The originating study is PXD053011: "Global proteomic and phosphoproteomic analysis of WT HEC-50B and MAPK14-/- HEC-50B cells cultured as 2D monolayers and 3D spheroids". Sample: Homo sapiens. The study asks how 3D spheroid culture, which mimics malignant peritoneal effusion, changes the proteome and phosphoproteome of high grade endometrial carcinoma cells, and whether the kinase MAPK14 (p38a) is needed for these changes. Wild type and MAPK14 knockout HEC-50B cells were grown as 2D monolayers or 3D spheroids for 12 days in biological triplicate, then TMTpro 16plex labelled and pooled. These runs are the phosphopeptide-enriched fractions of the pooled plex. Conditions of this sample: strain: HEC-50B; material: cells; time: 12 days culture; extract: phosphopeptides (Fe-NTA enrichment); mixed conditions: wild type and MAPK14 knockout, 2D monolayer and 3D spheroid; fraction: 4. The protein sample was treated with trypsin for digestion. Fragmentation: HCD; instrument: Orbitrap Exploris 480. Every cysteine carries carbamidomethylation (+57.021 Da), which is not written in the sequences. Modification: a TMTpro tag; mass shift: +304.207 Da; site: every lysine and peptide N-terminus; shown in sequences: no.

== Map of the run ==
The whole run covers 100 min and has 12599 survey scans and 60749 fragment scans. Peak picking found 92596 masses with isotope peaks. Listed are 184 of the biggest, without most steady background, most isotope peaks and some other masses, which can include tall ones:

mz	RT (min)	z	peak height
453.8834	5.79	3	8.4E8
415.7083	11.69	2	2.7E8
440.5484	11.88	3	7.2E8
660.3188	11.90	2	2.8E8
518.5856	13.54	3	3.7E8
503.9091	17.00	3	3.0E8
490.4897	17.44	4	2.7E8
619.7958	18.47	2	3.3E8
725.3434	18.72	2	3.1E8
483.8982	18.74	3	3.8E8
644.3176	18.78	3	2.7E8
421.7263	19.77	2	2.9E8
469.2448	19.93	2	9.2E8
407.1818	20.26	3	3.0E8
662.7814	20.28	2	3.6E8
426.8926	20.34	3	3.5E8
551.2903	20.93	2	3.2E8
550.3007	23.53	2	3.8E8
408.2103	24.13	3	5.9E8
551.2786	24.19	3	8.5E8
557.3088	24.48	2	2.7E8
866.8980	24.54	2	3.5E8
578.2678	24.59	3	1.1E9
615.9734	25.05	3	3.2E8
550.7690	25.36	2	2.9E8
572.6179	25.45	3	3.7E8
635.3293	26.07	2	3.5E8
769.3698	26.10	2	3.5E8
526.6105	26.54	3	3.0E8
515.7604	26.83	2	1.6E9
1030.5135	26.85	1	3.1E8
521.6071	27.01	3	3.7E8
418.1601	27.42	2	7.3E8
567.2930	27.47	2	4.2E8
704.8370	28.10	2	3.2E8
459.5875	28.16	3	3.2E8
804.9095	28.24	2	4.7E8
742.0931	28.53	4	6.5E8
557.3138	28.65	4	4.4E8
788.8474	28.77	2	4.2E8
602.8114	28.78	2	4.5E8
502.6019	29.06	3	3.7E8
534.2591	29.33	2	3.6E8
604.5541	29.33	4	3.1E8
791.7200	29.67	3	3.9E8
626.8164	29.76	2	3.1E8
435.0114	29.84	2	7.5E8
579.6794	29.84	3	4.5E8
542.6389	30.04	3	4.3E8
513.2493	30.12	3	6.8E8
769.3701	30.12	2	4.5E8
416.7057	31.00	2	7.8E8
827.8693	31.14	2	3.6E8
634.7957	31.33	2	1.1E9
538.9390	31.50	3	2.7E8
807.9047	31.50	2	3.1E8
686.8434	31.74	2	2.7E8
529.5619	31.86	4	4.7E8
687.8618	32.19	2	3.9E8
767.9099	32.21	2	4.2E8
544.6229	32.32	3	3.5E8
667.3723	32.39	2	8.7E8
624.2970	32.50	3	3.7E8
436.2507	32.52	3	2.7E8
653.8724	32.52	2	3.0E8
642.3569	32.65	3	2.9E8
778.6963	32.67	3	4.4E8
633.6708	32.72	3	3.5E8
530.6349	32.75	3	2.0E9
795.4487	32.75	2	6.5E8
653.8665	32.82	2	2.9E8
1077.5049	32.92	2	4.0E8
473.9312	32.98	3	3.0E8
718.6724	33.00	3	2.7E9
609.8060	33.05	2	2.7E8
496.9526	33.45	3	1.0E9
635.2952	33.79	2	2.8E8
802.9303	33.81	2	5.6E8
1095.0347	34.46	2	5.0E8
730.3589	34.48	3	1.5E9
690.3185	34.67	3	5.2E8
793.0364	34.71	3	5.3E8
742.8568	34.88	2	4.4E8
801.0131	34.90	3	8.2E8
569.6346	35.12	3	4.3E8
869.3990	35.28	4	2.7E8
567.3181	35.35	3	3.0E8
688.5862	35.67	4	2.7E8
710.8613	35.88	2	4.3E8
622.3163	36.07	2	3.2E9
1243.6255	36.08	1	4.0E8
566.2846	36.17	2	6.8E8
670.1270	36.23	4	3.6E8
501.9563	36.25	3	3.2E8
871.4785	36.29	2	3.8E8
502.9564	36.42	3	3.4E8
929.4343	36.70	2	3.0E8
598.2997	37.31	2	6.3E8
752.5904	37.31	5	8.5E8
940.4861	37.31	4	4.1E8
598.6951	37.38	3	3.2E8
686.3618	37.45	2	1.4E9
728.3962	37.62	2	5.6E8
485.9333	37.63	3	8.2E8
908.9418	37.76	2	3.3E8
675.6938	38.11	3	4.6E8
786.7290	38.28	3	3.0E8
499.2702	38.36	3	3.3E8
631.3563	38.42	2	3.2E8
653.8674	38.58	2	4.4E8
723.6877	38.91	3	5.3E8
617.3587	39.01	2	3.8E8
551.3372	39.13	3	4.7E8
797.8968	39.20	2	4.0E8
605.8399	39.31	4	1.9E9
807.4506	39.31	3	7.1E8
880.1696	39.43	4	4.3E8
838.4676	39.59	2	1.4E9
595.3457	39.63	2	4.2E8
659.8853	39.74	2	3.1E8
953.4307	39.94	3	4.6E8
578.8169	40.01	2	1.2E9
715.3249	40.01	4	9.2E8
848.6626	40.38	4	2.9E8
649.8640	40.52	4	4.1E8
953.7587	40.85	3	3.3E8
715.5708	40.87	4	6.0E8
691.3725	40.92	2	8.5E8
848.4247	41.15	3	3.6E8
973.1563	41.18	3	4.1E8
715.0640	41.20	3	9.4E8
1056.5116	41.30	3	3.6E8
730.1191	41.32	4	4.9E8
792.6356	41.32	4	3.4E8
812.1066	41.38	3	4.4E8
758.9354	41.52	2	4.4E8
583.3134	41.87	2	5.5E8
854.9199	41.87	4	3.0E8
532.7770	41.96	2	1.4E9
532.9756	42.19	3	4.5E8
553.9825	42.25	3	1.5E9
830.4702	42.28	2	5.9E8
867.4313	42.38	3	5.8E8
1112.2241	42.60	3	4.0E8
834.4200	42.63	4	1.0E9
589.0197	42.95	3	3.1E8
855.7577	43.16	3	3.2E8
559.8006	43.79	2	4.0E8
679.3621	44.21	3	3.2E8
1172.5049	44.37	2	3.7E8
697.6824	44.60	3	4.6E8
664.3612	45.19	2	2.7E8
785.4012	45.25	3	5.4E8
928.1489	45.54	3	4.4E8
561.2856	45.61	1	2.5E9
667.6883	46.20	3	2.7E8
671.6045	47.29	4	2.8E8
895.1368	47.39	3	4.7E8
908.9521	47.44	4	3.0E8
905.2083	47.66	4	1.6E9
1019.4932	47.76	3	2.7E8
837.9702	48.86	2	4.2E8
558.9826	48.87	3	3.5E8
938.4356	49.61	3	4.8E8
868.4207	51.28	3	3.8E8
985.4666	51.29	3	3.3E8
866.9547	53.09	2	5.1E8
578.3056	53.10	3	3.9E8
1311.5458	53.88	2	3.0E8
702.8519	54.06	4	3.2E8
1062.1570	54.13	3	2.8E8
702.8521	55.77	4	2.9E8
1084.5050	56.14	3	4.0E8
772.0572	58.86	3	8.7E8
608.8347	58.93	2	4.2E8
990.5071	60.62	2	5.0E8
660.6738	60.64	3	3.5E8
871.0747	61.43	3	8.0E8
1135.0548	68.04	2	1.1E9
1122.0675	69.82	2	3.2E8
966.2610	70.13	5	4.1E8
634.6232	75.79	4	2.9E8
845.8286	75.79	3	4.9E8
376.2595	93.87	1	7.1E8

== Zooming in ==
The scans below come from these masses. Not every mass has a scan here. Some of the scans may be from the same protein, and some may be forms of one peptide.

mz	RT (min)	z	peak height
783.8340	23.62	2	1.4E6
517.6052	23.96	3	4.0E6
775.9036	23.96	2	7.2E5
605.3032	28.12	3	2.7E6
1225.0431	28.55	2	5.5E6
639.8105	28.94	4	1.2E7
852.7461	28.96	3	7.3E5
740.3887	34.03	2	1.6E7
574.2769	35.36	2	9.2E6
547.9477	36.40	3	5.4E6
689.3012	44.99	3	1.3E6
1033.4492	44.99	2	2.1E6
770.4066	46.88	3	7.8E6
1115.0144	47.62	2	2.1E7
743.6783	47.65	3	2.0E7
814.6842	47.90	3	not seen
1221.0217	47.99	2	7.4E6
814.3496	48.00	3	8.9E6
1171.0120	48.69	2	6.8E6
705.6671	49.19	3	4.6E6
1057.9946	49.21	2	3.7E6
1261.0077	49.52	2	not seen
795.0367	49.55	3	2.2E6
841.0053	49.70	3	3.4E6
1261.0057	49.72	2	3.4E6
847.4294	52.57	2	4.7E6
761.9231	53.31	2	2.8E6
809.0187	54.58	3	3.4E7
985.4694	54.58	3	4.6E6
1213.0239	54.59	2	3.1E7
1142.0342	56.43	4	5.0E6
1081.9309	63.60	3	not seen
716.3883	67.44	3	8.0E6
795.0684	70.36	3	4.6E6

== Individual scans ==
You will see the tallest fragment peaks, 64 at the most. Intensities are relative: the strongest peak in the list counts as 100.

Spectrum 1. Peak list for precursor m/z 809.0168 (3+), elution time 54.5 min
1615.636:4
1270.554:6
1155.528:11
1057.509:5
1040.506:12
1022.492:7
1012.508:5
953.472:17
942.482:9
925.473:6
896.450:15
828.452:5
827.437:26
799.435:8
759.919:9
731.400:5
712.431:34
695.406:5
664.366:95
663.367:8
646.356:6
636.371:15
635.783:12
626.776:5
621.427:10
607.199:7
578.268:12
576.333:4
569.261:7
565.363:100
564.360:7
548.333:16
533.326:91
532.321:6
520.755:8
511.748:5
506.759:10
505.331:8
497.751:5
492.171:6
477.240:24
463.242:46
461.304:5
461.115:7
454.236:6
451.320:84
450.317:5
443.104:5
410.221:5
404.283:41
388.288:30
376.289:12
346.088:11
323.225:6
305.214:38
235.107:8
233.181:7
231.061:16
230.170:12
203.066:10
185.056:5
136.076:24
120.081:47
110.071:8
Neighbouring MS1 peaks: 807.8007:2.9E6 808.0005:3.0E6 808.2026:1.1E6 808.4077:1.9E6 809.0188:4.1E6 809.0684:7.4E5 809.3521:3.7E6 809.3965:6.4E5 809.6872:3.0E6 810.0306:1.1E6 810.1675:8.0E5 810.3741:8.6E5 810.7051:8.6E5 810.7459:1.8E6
Peak annotations: {"y1": 451.320, "y2": 565.363, "y3": 712.431, "y5": 942.482, "y6": 1057.509, "b1": 404.283, "b2": 533.326, "b3": 664.366, "b4": 827.437, "y2-NH3": 548.333, "y3-NH3": 695.406, "b3-H2O": 646.356, "b5-H3PO4": 896.450, "b6-H3PO4": 953.472, "b7-H3PO4": 1040.506, "b8-H3PO4": 1155.528, "b9-H3PO4": 1270.554, "b12-H3PO4": 1615.636, "a1": 376.289, "a2": 505.331, "a3": 636.371, "a4": 799.435, "internal-SD-H2O": 185.056, "internal-SD": 203.066, "internal-DD": 231.061, "internal-DDD": 346.088, "internal-DDDD": 461.115, "internal-DDFN": 492.171, "imm. F": 120.081, "imm. Y": 136.076, "whole tag": 305.214}
Possible sequences:
1. VEMYS[+79.9663]GSDDDDDFNK | 98%
Protein: Eukaryotic translation initiation factor 5B (EIF5B, O60841)

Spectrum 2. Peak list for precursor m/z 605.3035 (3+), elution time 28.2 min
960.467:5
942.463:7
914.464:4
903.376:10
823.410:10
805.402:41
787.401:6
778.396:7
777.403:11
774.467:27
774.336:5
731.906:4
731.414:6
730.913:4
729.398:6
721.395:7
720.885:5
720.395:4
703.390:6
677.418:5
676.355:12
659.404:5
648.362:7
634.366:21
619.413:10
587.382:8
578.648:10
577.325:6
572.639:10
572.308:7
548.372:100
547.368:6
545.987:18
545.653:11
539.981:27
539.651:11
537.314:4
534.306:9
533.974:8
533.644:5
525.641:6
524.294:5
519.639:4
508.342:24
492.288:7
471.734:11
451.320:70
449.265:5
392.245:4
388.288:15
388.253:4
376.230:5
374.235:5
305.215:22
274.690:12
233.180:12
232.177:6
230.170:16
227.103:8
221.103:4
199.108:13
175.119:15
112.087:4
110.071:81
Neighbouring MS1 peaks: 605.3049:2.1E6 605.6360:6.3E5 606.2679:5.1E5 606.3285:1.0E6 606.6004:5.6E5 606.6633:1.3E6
Peak annotations: {"y1": 451.320, "y2": 548.372, "y2^2": 274.690, "y3": 677.418, "y4": 774.467, "b1": 392.245, "b5": 774.336, "b6": 903.376, "y3-H2O": 659.404, "b5-H3PO4": 676.355, "b6-H3PO4": 805.402, "b7-H3PO4": 942.463, "b7-H3PO4^2": 471.734, "prec-H3PO4^3": 572.639, "internal-PE-CO": 199.108, "internal-PE": 227.103, "imm. H": 110.071, "whole tag": 305.215}
Possible sequences:
1. SS[+79.9663]SGAEHPEPK | 50%
2. SSS[+79.9663]GAEHPEPK | 40%
3. S[+79.9663]SSGAEHPEPK | 5%
Protein: Ras-associated and pleckstrin homology domains-containing protein 1 (RAPH1, Q70E73)

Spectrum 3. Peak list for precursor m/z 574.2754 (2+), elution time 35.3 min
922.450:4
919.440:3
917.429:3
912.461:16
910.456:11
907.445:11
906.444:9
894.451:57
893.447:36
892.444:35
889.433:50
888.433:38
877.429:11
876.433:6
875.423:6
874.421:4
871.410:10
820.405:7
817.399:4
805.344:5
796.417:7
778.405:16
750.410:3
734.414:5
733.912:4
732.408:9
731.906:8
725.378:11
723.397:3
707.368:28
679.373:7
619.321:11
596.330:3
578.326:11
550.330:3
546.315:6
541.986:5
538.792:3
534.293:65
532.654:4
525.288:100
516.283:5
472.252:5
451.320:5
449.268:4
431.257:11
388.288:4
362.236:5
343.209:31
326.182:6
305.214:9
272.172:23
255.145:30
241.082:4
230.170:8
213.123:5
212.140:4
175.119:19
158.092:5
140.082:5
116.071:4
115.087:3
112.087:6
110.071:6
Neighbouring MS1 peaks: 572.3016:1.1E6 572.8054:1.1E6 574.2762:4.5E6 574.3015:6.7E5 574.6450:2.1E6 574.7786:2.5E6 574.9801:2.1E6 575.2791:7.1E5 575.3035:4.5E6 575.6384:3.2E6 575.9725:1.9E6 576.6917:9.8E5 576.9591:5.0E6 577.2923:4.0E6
Peak annotations: {"y1": 175.119, "y2": 272.172, "y3": 343.209, "y4": 472.252, "y5": 619.321, "b1": 362.236, "b4": 805.344, "y1-NH3": 158.092, "y2-NH3": 255.145, "y3-NH3": 326.182, "b2-H3PO4": 431.257, "b3-H3PO4": 578.326, "b4-H3PO4": 707.368, "b5-H3PO4": 778.405, "prec-H3PO4^2": 525.288, "imm. R-NH3": 112.087, "whole tag": 305.214}
Possible sequences:
1. GS[+79.9663]FEAPR | 99%
Protein: LIM domain-containing protein ajuba (AJUBA, Q96IF1)

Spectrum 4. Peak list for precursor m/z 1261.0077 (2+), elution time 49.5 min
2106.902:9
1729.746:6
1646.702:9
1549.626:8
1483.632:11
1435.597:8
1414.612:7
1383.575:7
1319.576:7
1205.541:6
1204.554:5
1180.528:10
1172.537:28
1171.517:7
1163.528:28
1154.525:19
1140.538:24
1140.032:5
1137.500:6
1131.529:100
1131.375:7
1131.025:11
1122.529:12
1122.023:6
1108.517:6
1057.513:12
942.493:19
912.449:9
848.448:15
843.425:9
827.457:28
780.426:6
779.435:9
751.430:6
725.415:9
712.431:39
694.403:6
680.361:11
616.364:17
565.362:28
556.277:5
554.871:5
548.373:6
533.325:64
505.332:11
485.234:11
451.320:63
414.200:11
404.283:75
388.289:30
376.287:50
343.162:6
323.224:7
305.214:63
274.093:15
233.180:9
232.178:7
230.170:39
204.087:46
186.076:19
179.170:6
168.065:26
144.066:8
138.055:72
Relative to scan 1, this peptide measures about 95.97 Da heavier. Shared peaks include that scan's b1, b2, y1, y2, y3, y5 and y6.
Peak annotations: {"y1": 451.320, "y2": 565.362, "y3": 712.431, "y4": 827.457, "y5": 942.493, "y6": 1057.513, "y7": 1172.537, "b1": 404.283, "b2": 533.325, "b3": 680.361, "b4": 843.425, "y7-H2O": 1154.525, "b3-CH4SO": 616.364, "b5-H3PO4": 912.449, "a1": 376.287, "a2": 505.332, "whole tag": 305.214}
Possible sequences:
1. VEM[+15.9949]YS[+79.9663]GS[+79.9663]DDDDDFNK | 99%
Protein: Eukaryotic translation initiation factor 5B (EIF5B, O60841)

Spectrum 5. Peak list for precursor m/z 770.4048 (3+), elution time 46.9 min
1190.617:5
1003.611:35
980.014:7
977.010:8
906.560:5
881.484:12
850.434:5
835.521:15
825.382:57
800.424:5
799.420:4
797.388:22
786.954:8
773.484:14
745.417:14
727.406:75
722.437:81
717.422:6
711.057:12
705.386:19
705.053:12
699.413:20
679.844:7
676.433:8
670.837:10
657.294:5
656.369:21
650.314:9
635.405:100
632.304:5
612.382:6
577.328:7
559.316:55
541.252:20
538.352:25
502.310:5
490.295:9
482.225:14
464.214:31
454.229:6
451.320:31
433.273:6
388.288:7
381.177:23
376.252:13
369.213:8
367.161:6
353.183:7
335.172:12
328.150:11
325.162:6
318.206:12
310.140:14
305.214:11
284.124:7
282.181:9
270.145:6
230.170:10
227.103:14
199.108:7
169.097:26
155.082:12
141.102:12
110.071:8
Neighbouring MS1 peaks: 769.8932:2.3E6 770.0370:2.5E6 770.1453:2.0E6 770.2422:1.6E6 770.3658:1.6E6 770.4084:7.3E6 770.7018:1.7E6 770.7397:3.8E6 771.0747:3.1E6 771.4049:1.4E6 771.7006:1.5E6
Peak annotations: {"y1": 451.320, "y2": 538.352, "y3": 635.405, "y3^2": 318.206, "y4": 722.437, "y5": 835.521, "y6": 906.560, "y7": 1003.611, "y7^2": 502.310, "b1": 376.252, "b2": 433.273, "b3": 490.295, "b4": 657.294, "b6": 825.382, "b4-H3PO4": 559.316, "b5-H3PO4": 656.369, "b6-H3PO4": 727.406, "b8-H3PO4": 881.484, "a6": 797.388, "internal-PA-CO": 141.102, "internal-PG": 155.082, "internal-PA": 169.097, "internal-TP": 199.108, "internal-PE": 227.103, "internal-TPA": 270.145, "internal-PAI": 282.181, "internal-GPE": 284.124, "internal-PET-H2O": 310.140, "internal-PET": 328.150, "internal-PAIS": 369.213, "internal-PGPE": 381.177, "internal-PGPET": 482.225, "whole tag": 305.214}
Possible sequences:
1. AGGS[+79.9663]PAPGPETPAISPSK | 98%
Protein: Deoxyuridine 5'-triphosphate nucleotidohydrolase, mitochondrial (DUT, P33316)

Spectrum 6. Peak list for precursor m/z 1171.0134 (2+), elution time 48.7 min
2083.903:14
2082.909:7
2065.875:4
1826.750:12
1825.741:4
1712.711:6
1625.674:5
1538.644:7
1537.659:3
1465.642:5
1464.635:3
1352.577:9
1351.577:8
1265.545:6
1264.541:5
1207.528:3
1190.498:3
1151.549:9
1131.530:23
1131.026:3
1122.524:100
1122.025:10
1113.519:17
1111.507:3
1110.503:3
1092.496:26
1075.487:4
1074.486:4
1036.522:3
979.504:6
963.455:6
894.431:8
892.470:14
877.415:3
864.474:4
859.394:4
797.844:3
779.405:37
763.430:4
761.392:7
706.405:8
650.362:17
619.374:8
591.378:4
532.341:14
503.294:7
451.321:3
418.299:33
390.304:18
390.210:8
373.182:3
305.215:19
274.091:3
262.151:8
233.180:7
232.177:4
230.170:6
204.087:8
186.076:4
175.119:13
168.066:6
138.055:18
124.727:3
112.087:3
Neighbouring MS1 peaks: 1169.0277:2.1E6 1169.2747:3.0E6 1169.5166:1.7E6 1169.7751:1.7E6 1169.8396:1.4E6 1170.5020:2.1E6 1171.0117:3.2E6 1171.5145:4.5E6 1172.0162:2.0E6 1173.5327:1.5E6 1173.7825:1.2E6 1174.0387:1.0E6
Peak annotations: {"y1": 175.119, "y2": 262.151, "y3": 390.210, "y4": 503.294, "y5": 650.362, "y6": 779.405, "y7": 894.431, "b1": 418.299, "b2": 532.341, "b3": 619.374, "b4": 706.405, "b5": 763.430, "b6": 892.470, "b7": 979.504, "b8": 1036.522, "b9": 1151.549, "y3-NH3": 373.182, "y6-H2O": 761.392, "y8-H3PO4": 963.455, "y9-H3PO4": 1092.496, "y10-H3PO4": 1207.528, "y11-H3PO4": 1264.541, "y12-H3PO4": 1351.577, "y17-H3PO4": 1825.741, "b12-H3PO4": 1464.635, "a1": 390.304, "a3": 591.378, "a6": 864.474, "prec-H3PO4^2": 1122.025, "imm. R-NH3": 112.087, "whole tag": 305.215, "y11-H3PO4 13C": 1265.545, "y12-H3PO4 13C": 1352.577, "b12-H3PO4 13C": 1465.642}
Possible sequences:
1. INSSGESGDES[+79.9663]DEFLQSR | 99%
Protein: Eukaryotic translation initiation factor 5B (EIF5B, O60841)

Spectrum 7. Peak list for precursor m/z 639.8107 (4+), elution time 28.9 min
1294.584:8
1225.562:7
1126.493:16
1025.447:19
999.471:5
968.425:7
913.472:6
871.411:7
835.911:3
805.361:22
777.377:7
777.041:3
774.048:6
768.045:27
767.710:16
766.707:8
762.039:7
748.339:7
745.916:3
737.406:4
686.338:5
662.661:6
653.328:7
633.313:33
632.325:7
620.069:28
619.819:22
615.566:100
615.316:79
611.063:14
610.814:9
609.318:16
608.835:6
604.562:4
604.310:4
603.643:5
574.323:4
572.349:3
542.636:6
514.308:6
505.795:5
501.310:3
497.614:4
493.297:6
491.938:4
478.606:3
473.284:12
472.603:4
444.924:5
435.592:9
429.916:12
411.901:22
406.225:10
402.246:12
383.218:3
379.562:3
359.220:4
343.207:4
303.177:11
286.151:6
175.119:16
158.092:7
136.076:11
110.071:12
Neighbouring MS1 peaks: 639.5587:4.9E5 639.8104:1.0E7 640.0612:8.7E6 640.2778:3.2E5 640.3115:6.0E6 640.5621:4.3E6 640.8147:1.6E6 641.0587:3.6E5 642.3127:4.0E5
Peak annotations: {"y1": 175.119, "y3": 303.177, "y4": 402.246, "y5": 473.284, "y6": 633.313, "y7": 748.339, "y8": 805.361, "y9": 968.425, "y10": 1025.447, "y11": 1126.493, "y12": 1225.562, "b4^2": 359.220, "b7^2": 514.308, "b7^3": 343.207, "y1-NH3": 158.092, "y3-NH3": 286.151, "y13-H3PO4": 1294.584, "y17-H3PO4^2": 871.411, "y20-H3PO4^2": 999.471, "b2-NH3": 501.310, "b3-NH3": 572.349, "b7-NH3^2": 505.795, "b8-NH3^2": 574.323, "b12-H3PO4^2": 745.916, "b15-H3PO4^2": 913.472, "prec-H3PO4^4": 615.316, "imm. H": 110.071, "imm. Y": 136.076, "prec-H3PO4^4 13C": 615.566}
Possible sequences:
1. RGAQPGRHS[+79.9663]VTGYGDCAVGAR | 98%
Protein: LIM domain-containing protein ajuba (AJUBA, Q96IF1)

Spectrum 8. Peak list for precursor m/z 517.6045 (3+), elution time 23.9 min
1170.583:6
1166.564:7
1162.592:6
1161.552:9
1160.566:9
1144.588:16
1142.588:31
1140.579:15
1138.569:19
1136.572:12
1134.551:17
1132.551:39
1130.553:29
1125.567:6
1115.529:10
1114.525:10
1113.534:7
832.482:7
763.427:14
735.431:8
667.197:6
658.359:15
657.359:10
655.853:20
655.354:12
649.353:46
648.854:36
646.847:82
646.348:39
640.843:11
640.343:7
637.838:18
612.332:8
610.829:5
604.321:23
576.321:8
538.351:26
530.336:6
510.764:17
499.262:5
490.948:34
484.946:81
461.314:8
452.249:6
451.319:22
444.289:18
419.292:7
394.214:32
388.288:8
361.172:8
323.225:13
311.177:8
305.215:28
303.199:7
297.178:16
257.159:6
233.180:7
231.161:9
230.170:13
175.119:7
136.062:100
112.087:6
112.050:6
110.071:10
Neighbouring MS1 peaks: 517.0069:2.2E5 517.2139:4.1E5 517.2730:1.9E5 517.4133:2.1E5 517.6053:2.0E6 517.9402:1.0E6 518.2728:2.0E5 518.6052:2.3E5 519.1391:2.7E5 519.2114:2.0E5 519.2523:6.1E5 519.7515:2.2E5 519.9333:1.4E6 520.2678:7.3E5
Peak annotations: {"y1": 451.319, "y2": 538.351, "b1": 461.314, "b1^2": 231.161, "b2^2": 311.177, "y4-H3PO4": 735.431, "y5-H3PO4": 832.482, "b2-NH3": 604.321, "b4-H3PO4^2": 394.214, "prec-H3PO4^3": 484.946, "imm. R-NH3": 112.087, "whole tag": 305.215}
Possible sequences:
1. RCPS[+79.9663]QSK | 99%
Protein: Kinesin-like protein KIF1B (KIF1B, O60333)

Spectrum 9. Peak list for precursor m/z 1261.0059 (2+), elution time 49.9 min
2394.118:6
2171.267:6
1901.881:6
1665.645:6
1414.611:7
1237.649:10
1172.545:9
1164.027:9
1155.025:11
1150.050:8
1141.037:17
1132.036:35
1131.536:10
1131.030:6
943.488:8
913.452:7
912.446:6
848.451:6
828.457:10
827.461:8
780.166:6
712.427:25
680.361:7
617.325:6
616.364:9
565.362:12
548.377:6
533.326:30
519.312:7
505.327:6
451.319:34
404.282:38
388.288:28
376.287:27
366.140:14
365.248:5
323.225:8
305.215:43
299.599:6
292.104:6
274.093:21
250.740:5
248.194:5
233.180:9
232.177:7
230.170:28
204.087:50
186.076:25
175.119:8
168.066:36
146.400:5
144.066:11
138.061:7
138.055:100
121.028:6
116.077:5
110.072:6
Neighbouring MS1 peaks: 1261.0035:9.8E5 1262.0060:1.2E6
The same precursor as scan 4 and at about the same time. The peaks in common include scan 4's b1, b2, b3, y1, y2, y3, y4 and y7.
Peak annotations: {"y1": 451.319, "y2": 565.362, "y3": 712.427, "y4": 827.461, "y7": 1172.545, "b1": 404.282, "b2": 533.326, "b3": 680.361, "b3-CH4SO": 616.364, "b5-H3PO4": 912.446, "a1": 376.287, "a2": 505.327, "whole tag": 305.215, "b5-H3PO4 13C": 913.452}
Possible sequences:
1. VEM[+15.9949]YS[+79.9663]GS[+79.9663]DDDDDFNK | 90%
Protein: Eukaryotic translation initiation factor 5B (EIF5B, O60841)

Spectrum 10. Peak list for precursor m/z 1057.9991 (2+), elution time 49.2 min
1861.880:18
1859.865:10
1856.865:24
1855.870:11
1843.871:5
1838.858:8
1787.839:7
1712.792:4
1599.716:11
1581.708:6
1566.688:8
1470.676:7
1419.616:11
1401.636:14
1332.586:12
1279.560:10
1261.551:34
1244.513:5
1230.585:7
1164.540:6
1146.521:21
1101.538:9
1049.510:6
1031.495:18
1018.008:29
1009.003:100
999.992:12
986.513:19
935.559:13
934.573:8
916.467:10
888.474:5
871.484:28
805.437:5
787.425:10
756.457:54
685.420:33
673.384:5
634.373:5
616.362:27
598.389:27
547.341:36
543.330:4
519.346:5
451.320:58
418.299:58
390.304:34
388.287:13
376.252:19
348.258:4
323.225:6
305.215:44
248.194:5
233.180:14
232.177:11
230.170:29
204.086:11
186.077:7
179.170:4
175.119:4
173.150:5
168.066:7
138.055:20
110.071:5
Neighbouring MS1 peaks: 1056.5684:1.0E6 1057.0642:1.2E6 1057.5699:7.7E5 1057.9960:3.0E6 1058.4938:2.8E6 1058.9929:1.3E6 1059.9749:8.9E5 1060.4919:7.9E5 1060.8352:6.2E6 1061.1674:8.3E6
Peak annotations: {"y1": 451.320, "y2": 598.389, "y3": 685.420, "y4": 756.457, "y5": 871.484, "y6": 986.513, "y7": 1101.538, "y8": 1230.585, "y10": 1401.636, "b1": 418.299, "b2": 547.341, "y11-H3PO4": 1470.676, "y12-H3PO4": 1599.716, "b3-H3PO4": 616.362, "b4-H3PO4": 673.384, "b5-H3PO4": 787.425, "b6-H3PO4": 916.467, "b7-H3PO4": 1031.495, "b8-H3PO4": 1146.521, "b9-H3PO4": 1261.551, "b10-H3PO4": 1332.586, "b11-H3PO4": 1419.616, "b12-H3PO4": 1566.688, "a1": 390.304, "a2": 519.346, "prec-H3PO4^2": 1009.003, "whole tag": 305.215}
Possible sequences:
1. IES[+79.9663]GNEDDDASFK | 99%
Protein: Eukaryotic translation initiation factor 5B (EIF5B, O60841)

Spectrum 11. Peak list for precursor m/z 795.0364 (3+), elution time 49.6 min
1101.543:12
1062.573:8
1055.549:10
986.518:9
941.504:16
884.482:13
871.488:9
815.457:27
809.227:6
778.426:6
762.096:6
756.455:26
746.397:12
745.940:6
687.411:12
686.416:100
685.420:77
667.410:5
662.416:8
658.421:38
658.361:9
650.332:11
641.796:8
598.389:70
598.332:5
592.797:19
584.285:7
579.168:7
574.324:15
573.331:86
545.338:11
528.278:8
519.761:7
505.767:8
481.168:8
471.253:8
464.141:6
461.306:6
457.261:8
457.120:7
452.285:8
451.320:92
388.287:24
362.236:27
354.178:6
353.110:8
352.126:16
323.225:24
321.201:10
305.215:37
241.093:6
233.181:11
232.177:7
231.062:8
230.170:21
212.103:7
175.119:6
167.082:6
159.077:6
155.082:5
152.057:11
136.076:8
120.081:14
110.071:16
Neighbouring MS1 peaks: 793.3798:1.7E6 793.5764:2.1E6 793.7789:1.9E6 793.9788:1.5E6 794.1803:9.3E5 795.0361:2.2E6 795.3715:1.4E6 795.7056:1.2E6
Relative to scan 10, this peptide measures about 268.10 Da heavier. Shared peaks include scan 10's y1, y2, y3, y4, y5, y6 and y7. Shifted by that mass: scan 10's b1 to 686.416 (b4 here), b2 to 815.457 (b5 here).
Peak annotations: {"y1": 451.320, "y2": 598.389, "y3": 685.420, "y4": 756.455, "y5": 871.488, "y6": 986.518, "y7": 1101.543, "b1": 362.236, "b3": 573.331, "b4": 686.416, "b5": 815.457, "y3-H2O": 667.410, "b6-H3PO4": 884.482, "b7-H3PO4": 941.504, "b8-H3PO4": 1055.549, "a3": 545.338, "a4": 658.421, "internal-AS": 159.077, "internal-PN": 212.103, "internal-DD": 231.062, "imm. F": 120.081, "whole tag": 305.215}
Possible sequences:
1. GPNIES[+79.9663]GNEDDDASFK | 99%
Protein: Eukaryotic translation initiation factor 5B (EIF5B, O60841)

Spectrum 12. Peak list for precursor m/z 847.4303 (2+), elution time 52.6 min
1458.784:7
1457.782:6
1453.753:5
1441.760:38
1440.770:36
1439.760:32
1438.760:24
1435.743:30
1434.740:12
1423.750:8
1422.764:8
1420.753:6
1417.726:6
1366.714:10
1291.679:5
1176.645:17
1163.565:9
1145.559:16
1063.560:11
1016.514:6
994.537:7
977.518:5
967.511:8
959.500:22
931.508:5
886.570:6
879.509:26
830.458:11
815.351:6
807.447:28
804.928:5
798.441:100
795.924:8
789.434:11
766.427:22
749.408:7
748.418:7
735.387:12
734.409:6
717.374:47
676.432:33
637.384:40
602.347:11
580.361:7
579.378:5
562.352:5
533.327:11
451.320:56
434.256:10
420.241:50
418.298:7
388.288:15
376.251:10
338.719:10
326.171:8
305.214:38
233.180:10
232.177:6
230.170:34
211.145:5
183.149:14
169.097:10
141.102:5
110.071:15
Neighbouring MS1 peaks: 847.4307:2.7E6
Peak annotations: {"y1": 451.320, "y2": 580.361, "y3": 637.384, "y4": 766.427, "y5": 879.509, "y6": 994.537, "b1": 420.241, "b2": 533.327, "b4": 815.351, "y2-H2O": 562.352, "y4-H2O": 748.418, "y6-NH3": 977.518, "y7-H3PO4": 1063.560, "y8-H3PO4": 1176.645, "b3-H3PO4": 602.347, "b4-H3PO4": 717.374, "b5-H3PO4": 830.458, "b6-H3PO4": 959.500, "b7-H3PO4": 1016.514, "b8-H3PO4": 1145.559, "prec-H3PO4^2": 798.441, "whole tag": 305.214}
Possible sequences:
1. DIS[+79.9663]DIEGEK | 99%
Protein: Hexokinase-2 (HK2, P52789)

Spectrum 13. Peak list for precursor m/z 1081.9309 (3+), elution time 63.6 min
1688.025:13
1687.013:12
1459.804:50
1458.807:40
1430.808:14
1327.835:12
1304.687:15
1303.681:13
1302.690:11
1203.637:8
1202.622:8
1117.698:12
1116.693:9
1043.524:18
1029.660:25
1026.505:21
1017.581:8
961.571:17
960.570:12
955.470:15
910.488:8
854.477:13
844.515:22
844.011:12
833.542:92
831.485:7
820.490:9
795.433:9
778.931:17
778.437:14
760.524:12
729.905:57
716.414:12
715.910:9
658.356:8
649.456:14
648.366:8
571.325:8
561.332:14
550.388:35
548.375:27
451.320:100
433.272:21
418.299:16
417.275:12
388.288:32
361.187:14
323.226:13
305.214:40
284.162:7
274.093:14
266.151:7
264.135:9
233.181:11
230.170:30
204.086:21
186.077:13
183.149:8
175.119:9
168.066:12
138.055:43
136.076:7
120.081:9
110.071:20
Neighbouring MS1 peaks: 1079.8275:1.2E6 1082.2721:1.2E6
Peak annotations: {"y1": 451.320, "y2": 550.388, "y3": 649.456, "y5": 833.542, "y5^2": 417.275, "y7": 1029.660, "y8": 1116.693, "b1": 433.272, "b2": 561.332, "b3": 648.366, "b4": 795.433, "b5": 955.470, "b6": 1026.505, "b7": 1458.807, "b7^2": 729.905, "b8^2": 778.437, "y14-H3PO4": 1687.013, "y14-H3PO4^2": 844.011, "a7": 1430.808, "internal-SPV-H2O": 266.151, "internal-SPV": 284.162, "imm. F": 120.081, "whole tag": 305.214, "y14-H3PO4^2 13C": 844.515, "y8 13C": 1117.698, "b7 13C": 1459.804, "y14-H3PO4 13C": 1688.025}
Possible sequences:
1. QQSFCAKPPPS[+79.9663]PLSPVPSVVK isolated at M+1 | 90%
2. QQSFCAKPPPSPLS[+79.9663]PVPSVVK isolated at M+1 | 5%
Protein: Ras-associated and pleckstrin homology domains-containing protein 1 (RAPH1, Q70E73)

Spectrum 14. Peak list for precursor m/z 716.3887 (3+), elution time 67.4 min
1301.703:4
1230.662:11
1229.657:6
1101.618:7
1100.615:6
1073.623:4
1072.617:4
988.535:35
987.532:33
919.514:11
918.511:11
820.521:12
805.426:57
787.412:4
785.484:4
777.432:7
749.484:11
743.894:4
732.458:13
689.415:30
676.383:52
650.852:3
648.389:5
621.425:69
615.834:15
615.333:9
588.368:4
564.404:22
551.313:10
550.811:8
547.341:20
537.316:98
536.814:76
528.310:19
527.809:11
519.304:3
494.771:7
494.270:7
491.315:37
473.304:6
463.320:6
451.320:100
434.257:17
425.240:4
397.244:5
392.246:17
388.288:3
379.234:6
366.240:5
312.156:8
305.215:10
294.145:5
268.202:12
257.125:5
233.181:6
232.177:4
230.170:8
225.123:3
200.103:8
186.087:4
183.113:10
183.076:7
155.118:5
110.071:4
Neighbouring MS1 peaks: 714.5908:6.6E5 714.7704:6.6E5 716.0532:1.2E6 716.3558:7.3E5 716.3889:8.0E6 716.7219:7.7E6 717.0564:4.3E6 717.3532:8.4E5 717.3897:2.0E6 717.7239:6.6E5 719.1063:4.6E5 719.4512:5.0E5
Peak annotations: {"y1": 451.320, "y2": 564.404, "y3": 621.425, "y4": 749.484, "y5": 820.521, "y8": 1229.657, "y8^2": 615.333, "b1": 434.257, "b2": 547.341, "b3": 676.383, "b4": 805.426, "b5": 918.511, "y4-NH3": 732.458, "b4-H2O": 787.412, "b6-H3PO4": 987.532, "b7-H3PO4": 1100.615, "a3": 648.389, "a4": 777.432, "internal-QG": 186.087, "internal-AQ": 200.103, "internal-AQG": 257.125, "whole tag": 305.215, "b5 13C": 919.514, "b6-H3PO4 13C": 988.535, "b7-H3PO4 13C": 1101.618}
Possible sequences:
1. ELEELS[+79.9663]LEAQGIK | 99%
Protein: Eukaryotic translation initiation factor 5B (EIF5B, O60841)

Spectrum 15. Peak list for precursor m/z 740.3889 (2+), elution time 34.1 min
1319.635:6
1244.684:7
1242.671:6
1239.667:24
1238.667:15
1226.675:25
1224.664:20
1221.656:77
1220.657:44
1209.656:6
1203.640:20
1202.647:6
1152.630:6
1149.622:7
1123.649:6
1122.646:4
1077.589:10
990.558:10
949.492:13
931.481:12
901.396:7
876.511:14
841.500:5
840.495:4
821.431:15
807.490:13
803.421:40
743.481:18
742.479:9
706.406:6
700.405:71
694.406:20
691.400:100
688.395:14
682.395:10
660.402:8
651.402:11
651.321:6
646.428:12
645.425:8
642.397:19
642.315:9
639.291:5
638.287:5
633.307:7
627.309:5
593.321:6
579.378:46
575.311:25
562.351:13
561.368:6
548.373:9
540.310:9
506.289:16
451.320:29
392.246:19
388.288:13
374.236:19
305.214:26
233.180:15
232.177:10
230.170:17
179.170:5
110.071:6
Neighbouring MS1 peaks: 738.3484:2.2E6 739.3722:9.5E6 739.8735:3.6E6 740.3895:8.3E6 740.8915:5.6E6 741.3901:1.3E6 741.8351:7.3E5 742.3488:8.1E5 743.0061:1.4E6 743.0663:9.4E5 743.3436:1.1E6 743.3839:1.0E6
Peak annotations: {"y1": 451.320, "y2": 579.378, "y3": 694.406, "y4": 807.490, "b1": 392.246, "b2": 506.289, "b5": 901.396, "y2-H2O": 561.368, "y2-NH3": 562.351, "y5-H3PO4": 876.511, "y6-H3PO4": 990.558, "b3-H3PO4": 575.311, "b4-H3PO4": 688.395, "b5-H3PO4": 803.421, "b6-H3PO4": 931.481, "prec-H3PO4^2": 691.400, "whole tag": 305.214}
Possible sequences:
1. SNS[+79.9663]LDQK | 99%
Protein: Kinesin-like protein KIF1B (KIF1B, O60333)

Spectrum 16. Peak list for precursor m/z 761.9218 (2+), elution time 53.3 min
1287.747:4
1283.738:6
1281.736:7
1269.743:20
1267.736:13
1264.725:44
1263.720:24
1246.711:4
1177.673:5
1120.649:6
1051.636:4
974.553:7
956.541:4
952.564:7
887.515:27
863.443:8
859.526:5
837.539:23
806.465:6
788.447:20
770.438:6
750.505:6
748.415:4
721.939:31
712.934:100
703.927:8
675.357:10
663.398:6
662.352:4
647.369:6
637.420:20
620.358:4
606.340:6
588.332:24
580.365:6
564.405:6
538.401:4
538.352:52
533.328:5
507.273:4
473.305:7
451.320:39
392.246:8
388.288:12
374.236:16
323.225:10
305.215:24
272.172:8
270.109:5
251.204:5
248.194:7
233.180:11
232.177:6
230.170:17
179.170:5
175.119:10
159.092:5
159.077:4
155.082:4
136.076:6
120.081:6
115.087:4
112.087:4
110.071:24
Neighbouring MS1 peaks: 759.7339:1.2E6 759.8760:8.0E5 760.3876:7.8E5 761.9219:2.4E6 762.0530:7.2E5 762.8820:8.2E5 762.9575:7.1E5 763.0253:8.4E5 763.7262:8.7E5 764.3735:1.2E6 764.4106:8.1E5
Peak annotations: {"y1": 451.320, "y2": 538.352, "y3": 637.420, "y4": 750.505, "y5": 837.539, "y6": 952.564, "y7": 1051.636, "b2-H3PO4": 473.305, "b3-H3PO4": 588.332, "b4-H3PO4": 675.357, "b5-H3PO4": 788.447, "b6-H3PO4": 887.515, "b7-H3PO4": 974.553, "prec-H3PO4^2": 712.934, "whole tag": 305.215}
Possible sequences:
1. S[+79.9663]VDSLVSK | 99%
Protein: Ras-associated and pleckstrin homology domains-containing protein 1 (RAPH1, Q70E73)

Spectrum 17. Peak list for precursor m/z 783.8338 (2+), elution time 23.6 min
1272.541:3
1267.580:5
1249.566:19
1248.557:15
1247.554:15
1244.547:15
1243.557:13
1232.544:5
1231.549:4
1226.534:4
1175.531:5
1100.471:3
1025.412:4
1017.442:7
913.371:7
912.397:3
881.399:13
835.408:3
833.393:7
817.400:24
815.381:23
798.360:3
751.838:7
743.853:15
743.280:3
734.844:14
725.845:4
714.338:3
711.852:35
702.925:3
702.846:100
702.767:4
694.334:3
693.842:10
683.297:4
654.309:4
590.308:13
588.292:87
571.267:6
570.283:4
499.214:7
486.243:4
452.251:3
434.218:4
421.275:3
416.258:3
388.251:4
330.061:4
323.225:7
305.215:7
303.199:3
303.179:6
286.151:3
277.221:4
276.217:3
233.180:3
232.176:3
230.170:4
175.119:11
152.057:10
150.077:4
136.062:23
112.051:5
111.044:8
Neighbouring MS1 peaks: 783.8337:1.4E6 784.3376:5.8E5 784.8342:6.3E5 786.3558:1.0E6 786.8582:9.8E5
Peak annotations: {"y1": 175.119, "y2": 303.179, "y3": 434.218, "y5": 588.292, "b1": 452.251, "b3": 654.309, "y2-NH3": 286.151, "y5-NH3": 571.267, "y7-H3PO4": 714.338, "y8-H3PO4": 815.381, "y10-H3PO4": 1017.442, "b3-CH4SO": 590.308, "b6-H3PO4": 881.399, "prec-H3PO4^2": 734.844, "prec-CH4SO^2": 751.838, "whole tag": 305.215}
Possible sequences:
1. M[+15.9949]SDTGS[+79.9663]PGMQR | 98%
Protein: Kinesin-like protein KIF1B (KIF1B, O60333)

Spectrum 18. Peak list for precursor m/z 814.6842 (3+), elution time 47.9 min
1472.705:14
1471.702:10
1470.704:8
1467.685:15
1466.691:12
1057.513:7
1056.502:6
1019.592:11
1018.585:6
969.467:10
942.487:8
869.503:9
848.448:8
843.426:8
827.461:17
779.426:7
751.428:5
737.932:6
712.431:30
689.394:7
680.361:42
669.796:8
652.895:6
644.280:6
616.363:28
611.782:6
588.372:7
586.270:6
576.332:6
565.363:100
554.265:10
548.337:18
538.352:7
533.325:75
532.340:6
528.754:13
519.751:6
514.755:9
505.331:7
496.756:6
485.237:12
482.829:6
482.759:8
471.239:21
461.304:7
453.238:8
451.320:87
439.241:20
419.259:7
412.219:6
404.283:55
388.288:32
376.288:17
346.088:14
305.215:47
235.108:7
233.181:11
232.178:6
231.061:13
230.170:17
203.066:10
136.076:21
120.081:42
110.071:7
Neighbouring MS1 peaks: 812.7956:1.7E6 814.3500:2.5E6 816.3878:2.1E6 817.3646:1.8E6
Peak annotations: {"y1": 451.320, "y2": 565.363, "y3": 712.431, "y4": 827.461, "y5": 942.487, "y6": 1057.513, "b1": 404.283, "b2": 533.325, "b3": 680.361, "b4": 843.426, "y2-NH3": 548.337, "b3-CH4SO": 616.363, "b4-CH4SO": 779.426, "b6-H3PO4": 969.467, "b7-H3PO4": 1056.502, "a1": 376.288, "a2": 505.331, "internal-SD": 203.066, "internal-DD": 231.061, "internal-DDD": 346.088, "imm. F": 120.081, "imm. Y": 136.076, "whole tag": 305.215}
Possible sequences:
1. VEM[+15.9949]YS[+79.9663]GSDDDDDFNK isolated at M+1 | 95%
2. VEM[+15.9949]YSGS[+79.9663]DDDDDFNK isolated at M+1 | 5%
Protein: Eukaryotic translation initiation factor 5B (EIF5B, O60841)

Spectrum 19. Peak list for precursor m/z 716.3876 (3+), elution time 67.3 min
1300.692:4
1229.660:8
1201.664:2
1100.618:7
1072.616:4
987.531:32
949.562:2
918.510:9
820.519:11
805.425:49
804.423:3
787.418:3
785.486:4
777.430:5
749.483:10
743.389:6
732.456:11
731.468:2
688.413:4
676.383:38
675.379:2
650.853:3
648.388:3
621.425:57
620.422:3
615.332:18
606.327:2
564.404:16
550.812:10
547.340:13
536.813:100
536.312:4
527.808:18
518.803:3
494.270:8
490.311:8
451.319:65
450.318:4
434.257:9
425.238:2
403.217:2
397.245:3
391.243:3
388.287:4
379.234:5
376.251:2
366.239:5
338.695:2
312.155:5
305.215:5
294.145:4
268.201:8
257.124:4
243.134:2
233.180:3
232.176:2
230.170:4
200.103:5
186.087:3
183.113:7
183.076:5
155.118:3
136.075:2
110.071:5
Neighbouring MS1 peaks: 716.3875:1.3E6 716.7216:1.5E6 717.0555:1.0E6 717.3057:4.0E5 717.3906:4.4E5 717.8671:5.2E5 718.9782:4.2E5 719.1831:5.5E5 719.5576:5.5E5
The same precursor as scan 14 and at about the same time. The peaks in common include scan 14's b4, b5, y1, y2, y3, y4, y5 and y8^2.
Peak annotations: {"y1": 451.319, "y2": 564.404, "y3": 621.425, "y4": 749.483, "y5": 820.519, "y6": 949.562, "y8^2": 615.332, "b1": 434.257, "b2": 547.340, "b3": 676.383, "b4": 805.425, "b5": 918.510, "y4-H2O": 731.468, "y4-NH3": 732.456, "y8-H2O^2": 606.327, "b4-H2O": 787.418, "b6-H3PO4": 987.531, "b7-H3PO4": 1100.618, "b9-H3PO4": 1300.692, "a3": 648.388, "a4": 777.430, "internal-QG": 186.087, "internal-AQ": 200.103, "internal-LE": 243.134, "internal-AQG": 257.124, "whole tag": 305.215}
Possible sequences:
1. ELEELS[+79.9663]LEAQGIK | 99%
Protein: Eukaryotic translation initiation factor 5B (EIF5B, O60841)

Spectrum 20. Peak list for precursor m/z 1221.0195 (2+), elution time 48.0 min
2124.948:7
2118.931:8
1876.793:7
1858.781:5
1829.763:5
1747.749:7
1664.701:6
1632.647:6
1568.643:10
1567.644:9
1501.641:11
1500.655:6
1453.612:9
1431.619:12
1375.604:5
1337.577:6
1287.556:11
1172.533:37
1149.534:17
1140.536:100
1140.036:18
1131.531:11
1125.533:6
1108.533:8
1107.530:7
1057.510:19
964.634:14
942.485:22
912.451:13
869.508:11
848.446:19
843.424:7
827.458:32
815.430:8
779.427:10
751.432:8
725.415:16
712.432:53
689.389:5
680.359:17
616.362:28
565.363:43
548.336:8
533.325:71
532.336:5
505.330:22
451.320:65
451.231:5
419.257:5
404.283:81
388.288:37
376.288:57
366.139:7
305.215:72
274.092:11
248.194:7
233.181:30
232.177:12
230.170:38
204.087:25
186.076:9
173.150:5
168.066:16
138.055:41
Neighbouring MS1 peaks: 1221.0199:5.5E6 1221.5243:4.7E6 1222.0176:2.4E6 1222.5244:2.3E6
Compared with scan 9, this peptide measures about 79.97 Da lighter. Shared peaks include that scan's b1, b2, b3, y1, y2, y3, y4 and y7.
Peak annotations: {"y1": 451.320, "y2": 565.363, "y3": 712.432, "y4": 827.458, "y5": 942.485, "y6": 1057.510, "y7": 1172.533, "y8": 1287.556, "y10": 1431.619, "b1": 404.283, "b2": 533.325, "b3": 680.359, "b4": 843.424, "y2-NH3": 548.336, "b3-CH4SO": 616.362, "b4-CH4SO": 779.427, "b5-H3PO4": 912.451, "a1": 376.288, "a2": 505.330, "a4": 815.430, "whole tag": 305.215}
Possible sequences:
1. VEM[+15.9949]YS[+79.9663]GSDDDDDFNK | 98%
Protein: Eukaryotic translation initiation factor 5B (EIF5B, O60841)

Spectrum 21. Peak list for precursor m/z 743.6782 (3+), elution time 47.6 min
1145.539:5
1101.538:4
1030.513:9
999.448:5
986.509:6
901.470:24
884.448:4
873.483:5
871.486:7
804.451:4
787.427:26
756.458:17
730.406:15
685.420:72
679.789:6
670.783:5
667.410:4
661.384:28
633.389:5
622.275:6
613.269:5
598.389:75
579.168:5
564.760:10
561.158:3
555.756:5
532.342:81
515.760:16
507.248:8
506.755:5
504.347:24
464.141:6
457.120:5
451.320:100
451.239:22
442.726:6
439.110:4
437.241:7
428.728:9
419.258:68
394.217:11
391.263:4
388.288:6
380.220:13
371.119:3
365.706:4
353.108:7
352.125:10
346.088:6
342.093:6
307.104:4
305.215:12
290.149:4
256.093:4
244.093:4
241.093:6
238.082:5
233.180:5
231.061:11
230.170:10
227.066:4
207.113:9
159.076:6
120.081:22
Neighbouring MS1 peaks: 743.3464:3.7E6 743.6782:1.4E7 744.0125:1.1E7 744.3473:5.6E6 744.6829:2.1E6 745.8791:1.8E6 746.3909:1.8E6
Compared with scan 10, this peptide measures about 114.03 Da heavier. Shared peaks include that scan's y1, y2, y3, y4, y5, y6 and y7. Moved by the same mass: scan 10's b2 to 661.384 (b3 here).
Peak annotations: {"y1": 451.320, "y2": 598.389, "y3": 685.420, "y4": 756.458, "y5": 871.486, "y6": 986.509, "y7": 1101.538, "b1": 419.258, "b2": 532.342, "b3": 661.384, "b6": 999.448, "y3-H2O": 667.410, "b4-H3PO4": 730.406, "b5-H3PO4": 787.427, "b6-H3PO4": 901.470, "b7-H3PO4": 1030.513, "b8-H3PO4": 1145.539, "a1": 391.263, "a2": 504.347, "a3": 633.389, "internal-AS": 159.076, "internal-DD": 231.061, "internal-NE": 244.093, "internal-DDD": 346.088, "imm. F": 120.081, "whole tag": 305.215}
Possible sequences:
1. NIES[+79.9663]GNEDDDASFK | 99%
Protein: Eukaryotic translation initiation factor 5B (EIF5B, O60841)

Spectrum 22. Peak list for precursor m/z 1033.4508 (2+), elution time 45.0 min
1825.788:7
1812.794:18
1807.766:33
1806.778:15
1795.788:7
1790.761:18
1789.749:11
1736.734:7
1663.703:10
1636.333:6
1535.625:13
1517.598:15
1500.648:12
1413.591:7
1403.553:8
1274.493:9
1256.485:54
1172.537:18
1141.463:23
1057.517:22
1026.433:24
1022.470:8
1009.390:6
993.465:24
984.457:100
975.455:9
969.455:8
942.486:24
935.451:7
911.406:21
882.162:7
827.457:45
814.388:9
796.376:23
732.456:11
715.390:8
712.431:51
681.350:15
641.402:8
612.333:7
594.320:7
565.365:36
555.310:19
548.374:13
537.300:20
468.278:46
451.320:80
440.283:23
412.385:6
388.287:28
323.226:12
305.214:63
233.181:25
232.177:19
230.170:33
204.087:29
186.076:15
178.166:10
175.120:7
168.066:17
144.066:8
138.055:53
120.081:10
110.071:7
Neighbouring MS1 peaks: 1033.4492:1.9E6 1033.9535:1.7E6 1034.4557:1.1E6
Compared with scan 1, the neutral mass is about 359.14 Da lighter. Recurring here: that scan's y1, y2, y3, y5 and y6.
Peak annotations: {"y1": 451.320, "y2": 565.365, "y3": 712.431, "y4": 827.457, "y5": 942.486, "y6": 1057.517, "y7": 1172.537, "b1": 468.278, "b2": 555.310, "b3": 612.333, "b6": 1009.390, "y11-H3PO4": 1500.648, "b2-H2O": 537.300, "b3-H2O": 594.320, "b4-H3PO4": 681.350, "b5-H3PO4": 796.376, "b6-H3PO4": 911.406, "b7-H3PO4": 1026.433, "b8-H3PO4": 1141.463, "b9-H3PO4": 1256.485, "b10-H3PO4": 1403.553, "b11-H3PO4": 1517.598, "a1": 440.283, "prec-H3PO4^2": 984.457, "imm. F": 120.081, "whole tag": 305.214}
Possible sequences:
1. YSGS[+79.9663]DDDDDFNK | 99%
Protein: Eukaryotic translation initiation factor 5B (EIF5B, O60841)

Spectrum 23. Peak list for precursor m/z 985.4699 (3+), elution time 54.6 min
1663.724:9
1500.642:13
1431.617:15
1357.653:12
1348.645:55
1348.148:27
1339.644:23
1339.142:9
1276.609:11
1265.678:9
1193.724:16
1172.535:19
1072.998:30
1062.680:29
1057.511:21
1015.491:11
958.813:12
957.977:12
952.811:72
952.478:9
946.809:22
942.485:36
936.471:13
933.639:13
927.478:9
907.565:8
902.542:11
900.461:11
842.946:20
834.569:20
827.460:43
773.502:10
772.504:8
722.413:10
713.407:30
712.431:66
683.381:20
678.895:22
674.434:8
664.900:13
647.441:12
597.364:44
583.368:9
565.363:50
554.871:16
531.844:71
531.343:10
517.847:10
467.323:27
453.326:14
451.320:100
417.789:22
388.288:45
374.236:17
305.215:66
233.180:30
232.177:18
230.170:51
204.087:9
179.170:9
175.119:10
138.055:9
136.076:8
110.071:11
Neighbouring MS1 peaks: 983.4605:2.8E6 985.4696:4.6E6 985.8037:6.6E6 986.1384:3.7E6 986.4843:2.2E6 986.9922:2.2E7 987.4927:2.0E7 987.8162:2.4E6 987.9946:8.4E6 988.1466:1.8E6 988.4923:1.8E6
Compared with scan 1, this peptide measures about 529.36 Da heavier. The peaks in common include that scan's y1, y2, y3, y5 and y6. Moved by the same mass: that scan's b1 to 933.639 (b3 here), b2 to 1062.680 (b4 here), b3 to 1193.724 (b5 here).
Peak annotations: {"y1": 451.320, "y2": 565.363, "y3": 712.431, "y4": 827.460, "y5": 942.485, "y6": 1057.511, "y7": 1172.535, "y10": 1431.617, "b2": 834.569, "b2^2": 417.789, "b3": 933.639, "b3^2": 467.323, "b4": 1062.680, "b4^2": 531.844, "b5": 1193.724, "b5^2": 597.364, "b6^2": 678.895, "y11-H3PO4": 1500.642, "b7-H3PO4^2": 713.407, "b10-H3PO4^2": 842.946, "b11-H3PO4^2": 900.461, "b12-H3PO4^2": 957.977, "b13-H3PO4^2": 1015.491, "b14-H3PO4^2": 1072.998, "prec-H3PO4^3": 952.811, "imm. Y": 136.076, "whole tag": 305.215}
Possible sequences:
1. PKVEMYS[+79.9663]GSDDDDDFNK | 80%
2. PKVEMYSGS[+79.9663]DDDDDFNK | 20%
Protein: Eukaryotic translation initiation factor 5B (EIF5B, O60841)

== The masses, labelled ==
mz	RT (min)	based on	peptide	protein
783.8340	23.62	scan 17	M[+15.9949]SDTGS[+79.9663]PGMQR	KIF1B
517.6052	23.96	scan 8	RCPS[+79.9663]QSK	KIF1B
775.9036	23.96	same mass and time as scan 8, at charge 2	RCPS[+79.9663]QSK	KIF1B
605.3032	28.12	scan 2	SS[+79.9663]SGAEHPEPK (site uncertain)	RAPH1
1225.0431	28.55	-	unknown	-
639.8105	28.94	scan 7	RGAQPGRHS[+79.9663]VTGYGDCAVGAR	AJUBA
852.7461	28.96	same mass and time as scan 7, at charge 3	RGAQPGRHS[+79.9663]VTGYGDCAVGAR	AJUBA
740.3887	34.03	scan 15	SNS[+79.9663]LDQK	KIF1B
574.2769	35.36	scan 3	GS[+79.9663]FEAPR	AJUBA
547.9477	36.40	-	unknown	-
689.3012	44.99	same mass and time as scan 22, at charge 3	YSGS[+79.9663]DDDDDFNK	EIF5B
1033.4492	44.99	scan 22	YSGS[+79.9663]DDDDDFNK	EIF5B
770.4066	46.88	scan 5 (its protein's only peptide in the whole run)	AGGS[+79.9663]PAPGPETPAISPSK	DUT (rests on one peptide)
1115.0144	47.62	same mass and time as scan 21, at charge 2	NIES[+79.9663]GNEDDDASFK	EIF5B
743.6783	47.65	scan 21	NIES[+79.9663]GNEDDDASFK	EIF5B
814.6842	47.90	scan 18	VEM[+15.9949]YS[+79.9663]GSDDDDDFNK isolated at M+1 (site uncertain)	EIF5B
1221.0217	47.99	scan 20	VEM[+15.9949]YS[+79.9663]GSDDDDDFNK	EIF5B
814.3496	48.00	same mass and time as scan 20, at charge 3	VEM[+15.9949]YS[+79.9663]GSDDDDDFNK	EIF5B
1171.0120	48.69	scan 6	INSSGESGDES[+79.9663]DEFLQSR	EIF5B
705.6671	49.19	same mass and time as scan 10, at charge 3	IES[+79.9663]GNEDDDASFK	EIF5B
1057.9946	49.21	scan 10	IES[+79.9663]GNEDDDASFK	EIF5B
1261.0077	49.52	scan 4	VEM[+15.9949]YS[+79.9663]GS[+79.9663]DDDDDFNK	EIF5B
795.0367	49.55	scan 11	GPNIES[+79.9663]GNEDDDASFK	EIF5B
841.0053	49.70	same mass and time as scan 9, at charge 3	VEM[+15.9949]YS[+79.9663]GS[+79.9663]DDDDDFNK	EIF5B
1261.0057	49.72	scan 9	VEM[+15.9949]YS[+79.9663]GS[+79.9663]DDDDDFNK	EIF5B
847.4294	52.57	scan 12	DIS[+79.9663]DIEGEK	HK2
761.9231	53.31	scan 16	S[+79.9663]VDSLVSK	RAPH1
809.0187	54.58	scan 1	VEMYS[+79.9663]GSDDDDDFNK	EIF5B
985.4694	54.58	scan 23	PKVEMYS[+79.9663]GSDDDDDFNK (site uncertain)	EIF5B
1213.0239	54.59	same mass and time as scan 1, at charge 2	VEMYS[+79.9663]GSDDDDDFNK	EIF5B
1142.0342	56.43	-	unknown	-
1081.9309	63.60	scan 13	QQSFCAKPPPS[+79.9663]PLSPVPSVVK isolated at M+1 (site uncertain)	RAPH1
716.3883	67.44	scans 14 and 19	ELEELS[+79.9663]LEAQGIK	EIF5B
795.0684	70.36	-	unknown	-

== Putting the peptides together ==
- Scans 1, 4, 6, 9, 10, 11, 14, 18, 19, 20, 21, 22 and 23: 8 peptides of Eukaryotic translation initiation factor 5B (EIF5B, O60841). These scans cover residues 61-73, 129-145, 180-197 and 209-224 of its 1220 residues.
- Scans 2, 13 and 16: 3 peptides of Ras-associated and pleckstrin homology domains-containing protein 1 (RAPH1, Q70E73). These scans cover residues 843-863, 983-993 and 996-1003 of its 1250 residues.
- Scans 3 and 7: 2 peptides of LIM domain-containing protein ajuba (AJUBA, Q96IF1). These scans cover residues 78-84 and 255-275 of its 538 residues.
- Scans 8, 15 and 17: 3 peptides of Kinesin-like protein KIF1B (KIF1B, O60333). These scans cover residues 1449-1459, 1643-1649 and 1809-1815 of its 1816 residues.